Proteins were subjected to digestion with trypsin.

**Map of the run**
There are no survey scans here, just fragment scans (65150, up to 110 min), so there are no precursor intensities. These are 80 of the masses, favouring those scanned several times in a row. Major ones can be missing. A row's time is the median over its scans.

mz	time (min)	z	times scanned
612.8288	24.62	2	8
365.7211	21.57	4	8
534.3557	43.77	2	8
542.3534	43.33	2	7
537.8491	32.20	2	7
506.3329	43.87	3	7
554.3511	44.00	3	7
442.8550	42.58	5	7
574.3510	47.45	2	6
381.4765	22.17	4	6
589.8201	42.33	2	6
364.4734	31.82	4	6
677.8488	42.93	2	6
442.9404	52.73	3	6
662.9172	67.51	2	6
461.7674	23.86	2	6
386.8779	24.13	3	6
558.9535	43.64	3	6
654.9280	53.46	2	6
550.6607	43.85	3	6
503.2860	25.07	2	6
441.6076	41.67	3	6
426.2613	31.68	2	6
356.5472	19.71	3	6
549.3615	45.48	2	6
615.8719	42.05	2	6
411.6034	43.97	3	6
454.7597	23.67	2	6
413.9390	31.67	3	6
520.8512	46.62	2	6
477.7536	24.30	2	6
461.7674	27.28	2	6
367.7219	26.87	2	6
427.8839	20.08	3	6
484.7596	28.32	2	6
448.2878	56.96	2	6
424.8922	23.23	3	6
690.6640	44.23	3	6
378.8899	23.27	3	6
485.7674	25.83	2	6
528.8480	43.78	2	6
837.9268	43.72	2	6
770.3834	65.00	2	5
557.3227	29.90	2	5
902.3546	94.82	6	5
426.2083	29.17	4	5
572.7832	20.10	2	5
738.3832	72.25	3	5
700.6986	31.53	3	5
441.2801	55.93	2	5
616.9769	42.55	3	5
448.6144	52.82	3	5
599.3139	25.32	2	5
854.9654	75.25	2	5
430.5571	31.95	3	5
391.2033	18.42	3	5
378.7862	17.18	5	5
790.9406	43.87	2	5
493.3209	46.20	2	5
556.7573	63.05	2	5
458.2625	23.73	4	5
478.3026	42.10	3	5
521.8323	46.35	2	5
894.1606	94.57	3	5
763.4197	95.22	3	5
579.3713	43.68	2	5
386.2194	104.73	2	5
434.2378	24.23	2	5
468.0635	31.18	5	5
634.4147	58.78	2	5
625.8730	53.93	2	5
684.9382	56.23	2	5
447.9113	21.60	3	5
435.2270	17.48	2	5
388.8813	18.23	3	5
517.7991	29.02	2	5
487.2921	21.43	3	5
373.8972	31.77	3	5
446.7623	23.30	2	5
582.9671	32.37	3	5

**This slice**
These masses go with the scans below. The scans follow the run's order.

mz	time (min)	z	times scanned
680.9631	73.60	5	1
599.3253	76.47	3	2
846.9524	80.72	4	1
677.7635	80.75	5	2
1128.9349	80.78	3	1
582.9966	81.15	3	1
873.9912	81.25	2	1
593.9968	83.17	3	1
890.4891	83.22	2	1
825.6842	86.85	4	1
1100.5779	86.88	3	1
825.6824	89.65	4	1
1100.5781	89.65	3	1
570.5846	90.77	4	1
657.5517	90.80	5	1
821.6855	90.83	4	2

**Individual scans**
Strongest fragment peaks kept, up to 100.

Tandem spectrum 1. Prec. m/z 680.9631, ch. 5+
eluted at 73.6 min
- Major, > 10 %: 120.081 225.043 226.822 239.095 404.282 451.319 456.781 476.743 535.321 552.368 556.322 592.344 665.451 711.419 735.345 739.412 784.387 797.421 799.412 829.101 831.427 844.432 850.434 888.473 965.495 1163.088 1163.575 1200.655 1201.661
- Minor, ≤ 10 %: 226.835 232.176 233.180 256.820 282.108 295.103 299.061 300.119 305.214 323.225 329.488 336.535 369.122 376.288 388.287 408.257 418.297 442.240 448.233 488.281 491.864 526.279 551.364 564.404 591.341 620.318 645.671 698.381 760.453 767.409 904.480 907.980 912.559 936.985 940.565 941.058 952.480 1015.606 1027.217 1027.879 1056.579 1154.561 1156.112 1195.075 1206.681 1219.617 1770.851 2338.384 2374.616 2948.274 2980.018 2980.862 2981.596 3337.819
Peptide call: (tmtpro)-VMGFIGGTSDRPAPISDK(tmtpro)EVDAIM(ox)NR [strong]
Ions assigned:
120.081 → imm(F)
305.214 → whole tag
376.288 → a(1)
404.282 → b(1)
535.321 → b(2)
556.322 → y(5)-CH4SO
592.344 → b(3)
620.318 → y(5)
698.381 → y(9)(2+)
711.419 → a(4)
735.345 → y(6)
739.412 → b(4)
767.409 → y(11)-CH4SO(2+)
797.421 → b(13)(2+)
799.412 → y(11)(2+)
831.427 → y(20)(3+)
850.434 → y(21)(3+)
904.480 → y(13)(2+)

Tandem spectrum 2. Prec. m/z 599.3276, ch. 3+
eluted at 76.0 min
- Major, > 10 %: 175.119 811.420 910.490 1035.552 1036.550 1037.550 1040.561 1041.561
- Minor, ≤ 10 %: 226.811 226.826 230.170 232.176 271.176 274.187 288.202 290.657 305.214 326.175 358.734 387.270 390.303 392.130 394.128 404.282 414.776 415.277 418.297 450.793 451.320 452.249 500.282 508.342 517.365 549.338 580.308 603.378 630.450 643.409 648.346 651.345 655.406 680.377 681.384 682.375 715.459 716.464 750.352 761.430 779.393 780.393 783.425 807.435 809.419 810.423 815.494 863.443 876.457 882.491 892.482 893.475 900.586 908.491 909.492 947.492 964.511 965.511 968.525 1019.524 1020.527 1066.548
Peptide call: (tmtpro)-M(ox)QAVGLDLPFQTR [strong]
Ions assigned:
175.119 → y(1)
305.214 → whole tag
452.249 → b(1)
580.308 → b(2)
648.346 → y(5)
651.345 → b(3)
761.430 → y(6)
807.435 → b(5)
876.457 → y(7)
1035.552 → b(7)
Likely interfering peptide: (tmtpro)-IMMEVIR, 2+, precursor 598.35. Ions: y(2) 288.202, y(3) 387.270, b(2) 549.338, b(3) 680.377, b(4) 809.419, b(5) 908.491

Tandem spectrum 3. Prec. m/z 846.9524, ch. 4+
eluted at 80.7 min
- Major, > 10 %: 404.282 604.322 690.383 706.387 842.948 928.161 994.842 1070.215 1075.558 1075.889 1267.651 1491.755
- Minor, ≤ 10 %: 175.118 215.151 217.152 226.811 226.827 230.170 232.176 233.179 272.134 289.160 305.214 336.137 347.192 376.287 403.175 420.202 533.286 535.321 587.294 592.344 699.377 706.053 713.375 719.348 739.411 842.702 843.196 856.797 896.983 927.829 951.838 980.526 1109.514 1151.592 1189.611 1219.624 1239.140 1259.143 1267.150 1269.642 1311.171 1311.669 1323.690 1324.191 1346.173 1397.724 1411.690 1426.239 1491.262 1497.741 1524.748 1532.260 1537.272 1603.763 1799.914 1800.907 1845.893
Compared with scan 1, the neutral mass is about 16.00 Da lighter. Recurring here: scan 1's b(1), b(2), b(3) and b(4). Shifted by that mass, divided by the ion's charge: that scan's y(5) to 604.322, y(6) to 719.348, y(9)(2+) to 690.383.
Peptide call: (tmtpro)-VMGFIGGTSDRPAPISDK(tmtpro)EVDAIMNR [very strong]
Ions assigned:
175.118 → y(1)
272.134 → y(2)-NH3
289.160 → y(2)
305.214 → whole tag
336.137 → MGF internal
376.287 → a(1)
403.175 → y(3)-NH3
404.282 → b(1)
420.202 → y(3)
533.286 → y(4)
535.321 → b(2)
587.294 → y(5)-NH3
592.344 → b(3)
604.322 → y(5)
690.383 → y(9)(2+)
706.053 → y(16)(3+)
706.387 → y(16)(3+) iso1
713.375 → b(11)(2+)
719.348 → y(6)
739.411 → b(4)
842.702 → precursor-NH3(4+)
842.948 → precursor-NH3(4+) iso1
843.196 → precursor-NH3(4+) iso2
927.829 → b(21)(3+)
980.526 → y(15)(2+)
1267.150 → y(21)(2+)
1267.651 → y(21)(2+) iso1
1269.642 → b(10)
1323.690 → y(22)(2+)
1324.191 → y(22)(2+) iso1
1491.262 → y(25)(2+)

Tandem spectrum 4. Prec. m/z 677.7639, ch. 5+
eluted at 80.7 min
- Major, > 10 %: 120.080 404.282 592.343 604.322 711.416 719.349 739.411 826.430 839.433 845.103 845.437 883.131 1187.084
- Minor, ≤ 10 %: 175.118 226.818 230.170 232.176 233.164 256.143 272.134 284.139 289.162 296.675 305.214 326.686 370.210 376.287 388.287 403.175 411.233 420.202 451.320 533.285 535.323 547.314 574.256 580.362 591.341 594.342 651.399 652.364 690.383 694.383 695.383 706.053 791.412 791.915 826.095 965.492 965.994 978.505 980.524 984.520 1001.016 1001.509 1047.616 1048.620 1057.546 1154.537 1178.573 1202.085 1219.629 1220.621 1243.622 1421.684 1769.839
The same neutral mass as scan 3, at another charge and at about the same time. The peaks in common include that scan's y(2), y(3), y(4), y(5), y(6), y(9)(2+), y(15)(2+) and y(16)(3+).
Peptide call: (tmtpro)-VMGFIGGTSDRPAPISDK(tmtpro)EVDAIMNR [very strong]
Ions assigned:
120.080 → imm(F)
175.118 → y(1)
272.134 → y(2)-NH3
289.162 → y(2)
305.214 → whole tag
376.287 → a(1)
403.175 → y(3)-NH3
404.282 → b(1)
420.202 → y(3)
533.285 → y(4)
535.323 → b(2)
592.343 → b(3)
604.322 → y(5)
690.383 → y(9)(2+)
706.053 → y(16)(3+)
711.416 → a(4)
719.349 → y(6)
739.411 → b(4)
791.412 → y(11)(2+)
791.915 → y(11)(2+) iso1
826.095 → y(20)(3+)
826.430 → y(20)(3+) iso1
845.103 → y(21)(3+)
845.437 → y(21)(3+) iso1
980.524 → y(15)(2+)

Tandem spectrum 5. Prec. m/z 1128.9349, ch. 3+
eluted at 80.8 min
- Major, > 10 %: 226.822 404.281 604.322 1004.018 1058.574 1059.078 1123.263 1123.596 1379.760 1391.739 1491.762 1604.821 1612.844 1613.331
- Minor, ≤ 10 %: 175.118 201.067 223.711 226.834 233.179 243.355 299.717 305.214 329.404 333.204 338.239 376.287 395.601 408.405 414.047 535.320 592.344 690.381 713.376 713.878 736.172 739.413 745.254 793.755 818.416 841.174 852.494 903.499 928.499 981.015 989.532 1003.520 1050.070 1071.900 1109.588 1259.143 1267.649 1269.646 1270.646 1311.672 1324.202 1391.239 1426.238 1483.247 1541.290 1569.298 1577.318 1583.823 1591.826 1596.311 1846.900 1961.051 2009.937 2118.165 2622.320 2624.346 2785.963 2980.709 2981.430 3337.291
Same neutral mass as scan 4, in a different charge state and at about the same time. Recurring here: that scan's b(1), b(2), b(3), b(4), y(1), y(5) and y(9)(2+).
Peptide call: (tmtpro)-VMGFIGGTSDRPAPISDK(tmtpro)EVDAIMNR [strong]
Ions assigned:
175.118 → y(1)
305.214 → whole tag
376.287 → a(1)
404.281 → b(1)
535.320 → b(2)
592.344 → b(3)
604.322 → y(5)
690.381 → y(9)(2+)
713.376 → b(11)(2+)
713.878 → b(11)(2+) iso1
739.413 → b(4)
818.416 → y(7)
852.494 → b(5)
1003.520 → b(17)(2+)
1004.018 → b(17)(2+) iso1
1050.070 → y(16)-NH3(2+)
1058.574 → y(16)(2+)
1059.078 → y(16)(2+) iso1
1123.263 → precursor-NH3(3+)
1123.596 → precursor-NH3(3+) iso1
1269.646 → b(10)
1270.646 → b(10) iso1
1379.760 → y(9)
1391.239 → b(21)(2+)
1391.739 → b(21)(2+) iso1

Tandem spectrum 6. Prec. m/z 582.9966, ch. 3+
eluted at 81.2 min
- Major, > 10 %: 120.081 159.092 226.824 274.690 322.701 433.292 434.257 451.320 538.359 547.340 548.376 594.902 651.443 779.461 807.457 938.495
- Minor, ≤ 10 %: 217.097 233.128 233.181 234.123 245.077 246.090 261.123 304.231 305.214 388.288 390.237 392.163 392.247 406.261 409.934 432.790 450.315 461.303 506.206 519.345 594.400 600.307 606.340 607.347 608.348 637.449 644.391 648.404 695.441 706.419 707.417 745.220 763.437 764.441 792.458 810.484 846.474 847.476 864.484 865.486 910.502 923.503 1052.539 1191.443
Peptide call: (tmtpro)-ELPYMNFPK(tmtpro) [very strong]
Ions assigned:
120.081 → imm(F)
233.128 → PY-CO internal
246.090 → MN internal
261.123 → PY internal
274.690 → y(2)(2+)
305.214 → whole tag
392.163 → PYM internal
406.261 → a(1)
434.257 → b(1)
451.320 → y(1)
506.206 → PYMN internal
519.345 → a(2)
547.340 → b(2)
548.376 → y(2)
644.391 → b(3)
695.441 → y(3)
779.461 → a(4)
792.458 → y(4)-NH3
807.457 → b(4)
910.502 → a(5)
923.503 → y(5)-NH3
938.495 → b(5)
1052.539 → b(6)

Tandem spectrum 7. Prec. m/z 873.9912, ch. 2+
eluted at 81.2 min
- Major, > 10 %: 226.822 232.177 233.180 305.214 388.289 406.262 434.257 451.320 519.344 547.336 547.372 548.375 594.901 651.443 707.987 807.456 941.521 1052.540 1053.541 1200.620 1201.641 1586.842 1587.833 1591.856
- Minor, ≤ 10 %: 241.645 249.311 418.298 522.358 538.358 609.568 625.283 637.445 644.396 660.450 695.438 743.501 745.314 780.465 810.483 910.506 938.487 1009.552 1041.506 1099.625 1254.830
Same neutral mass as scan 6, at another charge and at about the same time. Shared peaks include that scan's b(2), b(3), b(4), b(5), b(6), y(1), y(2) and y(3).
Peptide call: (tmtpro)-ELPYMNFPK(tmtpro) [very strong]
Ions assigned:
305.214 → whole tag
406.262 → a(1)
434.257 → b(1)
451.320 → y(1)
519.344 → a(2)
547.336 → b(2)
548.375 → y(2)
644.396 → b(3)
695.438 → y(3)
807.456 → b(4)
910.506 → a(5)
938.487 → b(5)
1052.540 → b(6)
1053.541 → b(6) iso1
1200.620 → y(7)

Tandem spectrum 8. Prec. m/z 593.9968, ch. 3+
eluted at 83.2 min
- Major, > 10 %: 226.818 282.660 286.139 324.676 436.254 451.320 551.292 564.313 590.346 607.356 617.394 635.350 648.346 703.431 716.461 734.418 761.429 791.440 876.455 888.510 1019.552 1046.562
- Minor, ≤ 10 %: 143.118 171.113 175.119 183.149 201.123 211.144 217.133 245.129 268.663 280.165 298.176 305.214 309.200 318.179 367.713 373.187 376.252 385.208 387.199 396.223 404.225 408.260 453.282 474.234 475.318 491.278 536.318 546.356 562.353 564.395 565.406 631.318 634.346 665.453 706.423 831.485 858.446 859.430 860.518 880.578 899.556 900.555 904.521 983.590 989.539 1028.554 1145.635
Compared with scan 2, the neutral mass is about 15.99 Da lighter. Recurring here: that scan's y(1), y(5), y(6) and y(7). Moved by the same mass: scan 2's b(1) to 436.254, b(2) to 564.313, b(3) to 635.350, b(5) to 791.440, b(7) to 1019.552.
Peptide call: (tmtpro)-MQAVGLDLPFQTR [very strong]
Ions assigned:
143.118 → AV-CO internal
171.113 → AV internal
175.119 → y(1)
183.149 → LP-CO internal
211.144 → LP internal
217.133 → PF-CO internal
245.129 → PF internal
286.139 → GLD internal
305.214 → whole tag
324.676 → y(5)(2+)
373.187 → PFQ internal
385.208 → VGLD internal
387.199 → y(3)-NH3
404.225 → y(3)
408.260 → a(1)
436.254 → b(1)
474.234 → PFQT internal
536.318 → a(2)
551.292 → y(4)
564.313 → b(2)
607.356 → a(3)
631.318 → y(5)-NH3
635.350 → b(3)
648.346 → y(5)
706.423 → a(4)
734.418 → b(4)
761.429 → y(6)
791.440 → b(5)
858.446 → y(7)-H2O
859.430 → y(7)-NH3
876.455 → y(7)
904.521 → b(6)
989.539 → y(8)
1019.552 → b(7)
1028.554 → y(9)-H2O
1046.562 → y(9)
1145.635 → y(10)
Likely interfering peptide: (tmtpro)-DAVIPVTITIK(tmtpro), 3+, precursor 593.38. Ions: y(1) 451.320, b(2) 491.278, b(3) 590.346, y(3) 665.453, b(4) 703.431, b(6) 899.556

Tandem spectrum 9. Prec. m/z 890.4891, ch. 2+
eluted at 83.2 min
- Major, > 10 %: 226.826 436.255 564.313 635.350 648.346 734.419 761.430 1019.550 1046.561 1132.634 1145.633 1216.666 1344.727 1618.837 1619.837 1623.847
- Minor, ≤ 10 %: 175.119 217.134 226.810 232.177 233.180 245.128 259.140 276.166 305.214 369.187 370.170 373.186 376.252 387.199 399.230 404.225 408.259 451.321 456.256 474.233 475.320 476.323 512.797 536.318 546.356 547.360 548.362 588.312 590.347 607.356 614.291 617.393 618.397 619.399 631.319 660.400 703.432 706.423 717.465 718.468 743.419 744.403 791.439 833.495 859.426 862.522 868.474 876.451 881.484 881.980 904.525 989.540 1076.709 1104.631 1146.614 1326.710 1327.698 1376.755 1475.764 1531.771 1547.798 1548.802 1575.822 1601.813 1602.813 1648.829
Same neutral mass as scan 8, at another charge and at about the same time. Recurring here: scan 8's y(1), y(3), y(5), y(6), y(7), y(8), y(9) and y(10).
Peptide call: (tmtpro)-MQAVGLDLPFQTR [very strong]
Ions assigned:
175.119 → y(1)
217.134 → PF-CO internal
245.128 → PF internal
259.140 → y(2)-NH3
276.166 → y(2)
305.214 → whole tag
373.186 → PFQ internal
387.199 → y(3)-NH3
404.225 → y(3)
408.259 → a(1)
436.255 → b(1)
474.233 → PFQT internal
536.318 → a(2)
564.313 → b(2)
607.356 → a(3)
631.319 → y(5)-NH3
635.350 → b(3)
648.346 → y(5)
706.423 → a(4)
734.419 → b(4)
743.419 → y(6)-H2O
744.403 → y(6)-NH3
761.430 → y(6)
791.439 → b(5)
859.426 → y(7)-NH3
876.451 → y(7)
881.484 → precursor-H2O(2+)
881.980 → precursor-NH3(2+)
904.525 → b(6)
989.540 → y(8)
1019.550 → b(7)
1046.561 → y(9)
1132.634 → b(8)
1145.633 → y(10)
1216.666 → y(11)
1326.710 → y(12)-H2O
1327.698 → y(12)-NH3
1344.727 → y(12)
1376.755 → b(10)

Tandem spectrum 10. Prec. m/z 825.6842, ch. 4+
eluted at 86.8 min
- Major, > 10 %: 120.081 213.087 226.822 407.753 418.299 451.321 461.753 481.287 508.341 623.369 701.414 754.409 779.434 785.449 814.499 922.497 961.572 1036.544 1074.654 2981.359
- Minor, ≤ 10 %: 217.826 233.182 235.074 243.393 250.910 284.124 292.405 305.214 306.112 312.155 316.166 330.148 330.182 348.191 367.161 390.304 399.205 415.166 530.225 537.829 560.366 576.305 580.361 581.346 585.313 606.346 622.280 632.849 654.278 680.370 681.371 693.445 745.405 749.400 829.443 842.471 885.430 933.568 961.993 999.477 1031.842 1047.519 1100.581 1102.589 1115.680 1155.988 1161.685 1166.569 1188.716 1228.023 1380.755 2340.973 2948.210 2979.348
Peptide call: (tmtpro)-LPGELFISM(ox)APDVGTSTNLNPAMDGK(tmtpro) [strong]
Ions assigned:
120.081 → imm(F)
213.087 → PD internal
235.074 → SM(ox) internal
284.124 → PGE internal
305.214 → whole tag
306.112 → SM(ox)A internal
312.155 → PDV internal
330.182 → FIS-H2O internal
348.191 → FIS internal
390.304 → a(1)
415.166 → PAMD internal
418.299 → b(1)
451.321 → y(1)
461.753 → y(6)(2+)
508.341 → y(2)
606.346 → y(3)-NH3
623.369 → y(3)
701.414 → b(4)
754.409 → y(4)
814.499 → b(5)
922.497 → y(6)
933.568 → a(6)
961.572 → b(6)
1036.544 → y(7)
1074.654 → b(7)
1100.581 → precursor(3+)
1161.685 → b(8)

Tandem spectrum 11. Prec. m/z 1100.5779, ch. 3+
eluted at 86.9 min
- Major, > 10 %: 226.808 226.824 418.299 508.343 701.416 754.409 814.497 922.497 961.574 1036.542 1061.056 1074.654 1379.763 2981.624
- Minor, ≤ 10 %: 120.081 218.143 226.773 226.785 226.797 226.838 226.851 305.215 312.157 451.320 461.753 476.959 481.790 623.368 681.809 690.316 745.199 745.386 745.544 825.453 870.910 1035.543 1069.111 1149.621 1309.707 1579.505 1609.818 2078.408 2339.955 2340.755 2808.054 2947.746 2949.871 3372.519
Same neutral mass as scan 10, at another charge and at about the same time. Shared peaks include scan 10's b(7), y(1), y(2), y(3), y(4), y(6), y(6)(2+) and y(7).
Peptide call: (tmtpro)-LPGELFISM(ox)APDVGTSTNLNPAMDGK(tmtpro) [very strong]
Ions assigned:
120.081 → imm(F)
305.215 → whole tag
312.157 → PDV internal
418.299 → b(1)
451.320 → y(1)
461.753 → y(6)(2+)
508.343 → y(2)
623.368 → y(3)
701.416 → b(4)
754.409 → y(4)
814.497 → b(5)
825.453 → y(5)
922.497 → y(6)
961.574 → b(6)
1036.542 → y(7)
1074.654 → b(7)
1149.621 → y(8)
1379.763 → b(10)
1609.818 → y(13)

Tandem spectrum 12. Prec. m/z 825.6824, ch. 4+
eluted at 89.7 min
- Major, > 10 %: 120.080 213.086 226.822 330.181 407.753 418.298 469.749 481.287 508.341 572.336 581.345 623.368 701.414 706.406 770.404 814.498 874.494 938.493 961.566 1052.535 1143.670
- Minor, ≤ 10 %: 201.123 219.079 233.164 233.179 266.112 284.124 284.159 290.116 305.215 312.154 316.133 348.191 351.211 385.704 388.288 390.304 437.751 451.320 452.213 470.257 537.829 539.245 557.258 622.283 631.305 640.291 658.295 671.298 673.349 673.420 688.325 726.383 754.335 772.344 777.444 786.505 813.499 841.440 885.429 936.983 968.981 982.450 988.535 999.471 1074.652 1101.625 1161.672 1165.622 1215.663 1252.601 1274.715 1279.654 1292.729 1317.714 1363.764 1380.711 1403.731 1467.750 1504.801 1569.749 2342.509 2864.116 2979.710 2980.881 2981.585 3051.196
Same precursor as scan 10, but 3 min later. A modification may sit on another residue here, which would move the fragments between the two sites. The peaks in common include that scan's b(4), b(5), b(6), b(7), b(8), y(1), y(2) and y(3).
Peptide call: (tmtpro)-LPGELFISMAPDVGTSTNLNPAM(ox)DGK(tmtpro) [very strong]
Ions assigned:
120.080 → imm(F)
201.123 → IS internal
213.086 → PD internal
219.079 → SM internal
266.112 → PGE-H2O internal
284.124 → PGE internal
290.116 → SMA internal
305.215 → whole tag
312.154 → PDV internal
316.133 → PAM(ox) internal
330.181 → FIS-H2O internal
348.191 → FIS internal
385.704 → y(4)(2+)
390.304 → a(1)
418.298 → b(1)
437.751 → y(6)-CH4SO(2+)
451.320 → y(1)
469.749 → y(6)(2+)
508.341 → y(2)
557.258 → PDVGTS internal
623.368 → y(3)
673.420 → a(4)
701.414 → b(4)
706.406 → y(4)-CH4SO
770.404 → y(4)
777.444 → y(5)-CH4SO
786.505 → a(5)
814.498 → b(5)
841.440 → y(5)
874.494 → y(6)-CH4SO
936.983 → y(16)-CH4SO(2+)
938.493 → y(6)
961.566 → b(6)
968.981 → y(16)(2+)
988.535 → y(7)-CH4SO
1052.535 → y(7)
1074.652 → b(7)
1101.625 → y(8)-CH4SO
1143.670 → b(8)-H2O
1161.672 → b(8)
1165.622 → y(8)
1215.663 → y(9)-CH4SO
1274.715 → b(9)-H2O
1279.654 → y(9)
1292.729 → b(9)
1363.764 → b(10)
1380.711 → y(10)
1467.750 → y(11)

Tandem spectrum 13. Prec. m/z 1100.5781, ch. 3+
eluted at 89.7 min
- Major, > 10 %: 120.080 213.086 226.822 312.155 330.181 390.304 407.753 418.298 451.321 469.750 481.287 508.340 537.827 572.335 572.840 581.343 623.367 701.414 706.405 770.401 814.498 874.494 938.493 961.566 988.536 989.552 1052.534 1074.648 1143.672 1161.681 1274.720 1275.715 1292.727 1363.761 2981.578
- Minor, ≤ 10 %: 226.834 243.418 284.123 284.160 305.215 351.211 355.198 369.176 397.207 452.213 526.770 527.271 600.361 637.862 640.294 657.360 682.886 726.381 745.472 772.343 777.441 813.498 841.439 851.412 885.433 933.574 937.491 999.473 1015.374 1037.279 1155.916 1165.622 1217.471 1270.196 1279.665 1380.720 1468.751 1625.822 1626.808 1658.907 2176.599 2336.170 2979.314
Same precursor as scan 11, but 3 min later. A modification may sit on another residue here, which would move the fragments between the two sites. Recurring here: that scan's b(1), b(4), b(5), b(6), b(7), y(1), y(2) and y(3).
Peptide call: (tmtpro)-LPGELFISMAPDVGTSTNLNPAM(ox)DGK(tmtpro) [very strong]
Ions assigned:
120.080 → imm(F)
213.086 → PD internal
284.123 → PGE internal
305.215 → whole tag
312.155 → PDV internal
369.176 → PDVG internal
390.304 → a(1)
397.207 → PGEL internal
418.298 → b(1)
451.321 → y(1)
469.750 → y(6)(2+)
508.340 → y(2)
526.770 → y(7)(2+)
527.271 → y(7)(2+) iso1
623.367 → y(3)
657.360 → PGELFI internal
701.414 → b(4)
706.405 → y(4)-CH4SO
770.401 → y(4)
777.441 → y(5)-CH4SO
814.498 → b(5)
841.439 → y(5)
874.494 → y(6)-CH4SO
933.574 → a(6)
938.493 → y(6)
961.566 → b(6)
988.536 → y(7)-CH4SO
1052.534 → y(7)
1074.648 → b(7)
1143.672 → b(8)-H2O
1161.681 → b(8)
1165.622 → y(8)
1274.720 → b(9)-H2O
1279.665 → y(9)
1292.727 → b(9)
1363.761 → b(10)
1380.720 → y(10)
1625.822 → y(13)

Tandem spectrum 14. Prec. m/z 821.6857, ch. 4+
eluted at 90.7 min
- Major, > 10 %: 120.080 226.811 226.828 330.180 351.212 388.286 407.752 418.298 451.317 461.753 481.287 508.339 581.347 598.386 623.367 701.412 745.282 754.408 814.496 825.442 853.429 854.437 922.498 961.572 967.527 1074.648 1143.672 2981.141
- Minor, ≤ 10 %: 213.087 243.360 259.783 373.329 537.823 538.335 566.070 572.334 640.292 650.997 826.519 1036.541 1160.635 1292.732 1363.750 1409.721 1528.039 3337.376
Relative to scan 12, the neutral mass is about 15.99 Da lighter. Recurring here: scan 12's b(5), b(6), b(7), b(9), b(10), y(1), y(2) and y(3). Moved by the same mass, divided by the ion's charge: scan 12's y(4) to 754.408, y(5) to 825.442, y(6) to 922.498, y(6)(2+) to 461.753, y(7) to 1036.541.
Peptide call: (tmtpro)-LPGELFISMAPDVGTSTNLNPAMDGK(tmtpro) [very strong]
Ions assigned:
120.080 → imm(F)
213.087 → PD internal
418.298 → b(1)
451.317 → y(1)
461.753 → y(6)(2+)
508.339 → y(2)
623.367 → y(3)
701.412 → b(4)
754.408 → y(4)
814.496 → b(5)
825.442 → y(5)
922.498 → y(6)
961.572 → b(6)
1036.541 → y(7)
1074.648 → b(7)
1143.672 → b(8)-H2O
1292.732 → b(9)
1363.750 → b(10)

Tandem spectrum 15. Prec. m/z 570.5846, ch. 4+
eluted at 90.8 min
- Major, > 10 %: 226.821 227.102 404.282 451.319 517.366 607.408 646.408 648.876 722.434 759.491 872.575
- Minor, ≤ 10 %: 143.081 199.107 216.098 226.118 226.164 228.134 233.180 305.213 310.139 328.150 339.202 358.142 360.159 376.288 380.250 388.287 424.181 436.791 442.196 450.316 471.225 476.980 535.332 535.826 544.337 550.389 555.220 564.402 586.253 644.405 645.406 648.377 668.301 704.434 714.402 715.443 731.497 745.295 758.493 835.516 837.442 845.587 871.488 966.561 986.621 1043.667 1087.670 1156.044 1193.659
Peptide call: (tmtpro)-VLELINTPEMLN(deam)GVK(tmtpro) [very strong]
Ions assigned:
199.107 → TP internal
216.098 → NT internal
226.164 → y(1)(2+)
227.102 → PE internal
228.134 → IN internal
305.213 → whole tag
310.139 → TPE-H2O internal
328.150 → TPE internal
358.142 → PEM internal
360.159 → MLN(deam) internal
376.288 → a(1)
404.282 → b(1)
442.196 → NTPE internal
451.319 → y(1)
471.225 → PEML internal
517.366 → b(2)
550.389 → y(2)
586.253 → PEMLN(deam) internal
607.408 → y(3)
646.408 → b(3)
722.434 → y(4)
731.497 → a(4)
759.491 → b(4)
835.516 → y(5)
872.575 → b(5)
966.561 → y(6)
986.621 → b(6)
1087.670 → b(7)

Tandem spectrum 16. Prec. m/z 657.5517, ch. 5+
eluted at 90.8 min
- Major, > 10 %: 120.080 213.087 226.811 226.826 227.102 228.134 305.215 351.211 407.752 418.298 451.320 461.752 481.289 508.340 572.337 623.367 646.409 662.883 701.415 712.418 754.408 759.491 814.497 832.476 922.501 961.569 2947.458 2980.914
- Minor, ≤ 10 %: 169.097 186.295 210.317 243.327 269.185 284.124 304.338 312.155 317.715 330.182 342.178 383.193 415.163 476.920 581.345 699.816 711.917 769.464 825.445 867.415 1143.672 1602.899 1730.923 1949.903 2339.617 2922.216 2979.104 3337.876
The same neutral mass as scan 14, in a different charge state and at about the same time. The peaks in common include that scan's b(6), y(1), y(2), y(3), y(4), y(5), y(6) and y(6)(2+).
Peptide call: (tmtpro)-LPGELFISMAPDVGTSTNLNPAMDGK(tmtpro) [strong]
Ions assigned:
120.080 → imm(F)
169.097 → AP internal
213.087 → PD internal
228.134 → NL internal
284.124 → PGE internal
305.215 → whole tag
312.155 → PDV internal
342.178 → NLN internal
383.193 → APDV internal
415.163 → MAPD internal
418.298 → b(1)
451.320 → y(1)
461.752 → y(6)(2+)
508.340 → y(2)
623.367 → y(3)
701.415 → b(4)
754.408 → y(4)
814.497 → b(5)
825.445 → y(5)
922.501 → y(6)
961.569 → b(6)
1143.672 → b(8)-H2O

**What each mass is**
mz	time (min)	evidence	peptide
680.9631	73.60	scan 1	(tmtpro)-VMGFIGGTSDRPAPISDK(tmtpro)EVDAIM(ox)NR
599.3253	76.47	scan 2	(tmtpro)-M(ox)QAVGLDLPFQTR
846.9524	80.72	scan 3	(tmtpro)-VMGFIGGTSDRPAPISDK(tmtpro)EVDAIMNR
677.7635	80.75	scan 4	(tmtpro)-VMGFIGGTSDRPAPISDK(tmtpro)EVDAIMNR
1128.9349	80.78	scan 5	(tmtpro)-VMGFIGGTSDRPAPISDK(tmtpro)EVDAIMNR
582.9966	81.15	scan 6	(tmtpro)-ELPYMNFPK(tmtpro)
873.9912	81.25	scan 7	(tmtpro)-ELPYMNFPK(tmtpro)
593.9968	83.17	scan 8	(tmtpro)-MQAVGLDLPFQTR
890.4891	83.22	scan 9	(tmtpro)-MQAVGLDLPFQTR
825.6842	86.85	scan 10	(tmtpro)-LPGELFISM(ox)APDVGTSTNLNPAMDGK(tmtpro)
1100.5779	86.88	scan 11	(tmtpro)-LPGELFISM(ox)APDVGTSTNLNPAMDGK(tmtpro)
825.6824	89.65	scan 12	(tmtpro)-LPGELFISMAPDVGTSTNLNPAM(ox)DGK(tmtpro)
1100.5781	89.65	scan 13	(tmtpro)-LPGELFISMAPDVGTSTNLNPAM(ox)DGK(tmtpro)
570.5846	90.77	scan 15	(tmtpro)-VLELINTPEMLN(deam)GVK(tmtpro)
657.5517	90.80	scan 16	(tmtpro)-LPGELFISMAPDVGTSTNLNPAMDGK(tmtpro)
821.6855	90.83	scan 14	(tmtpro)-LPGELFISMAPDVGTSTNLNPAMDGK(tmtpro)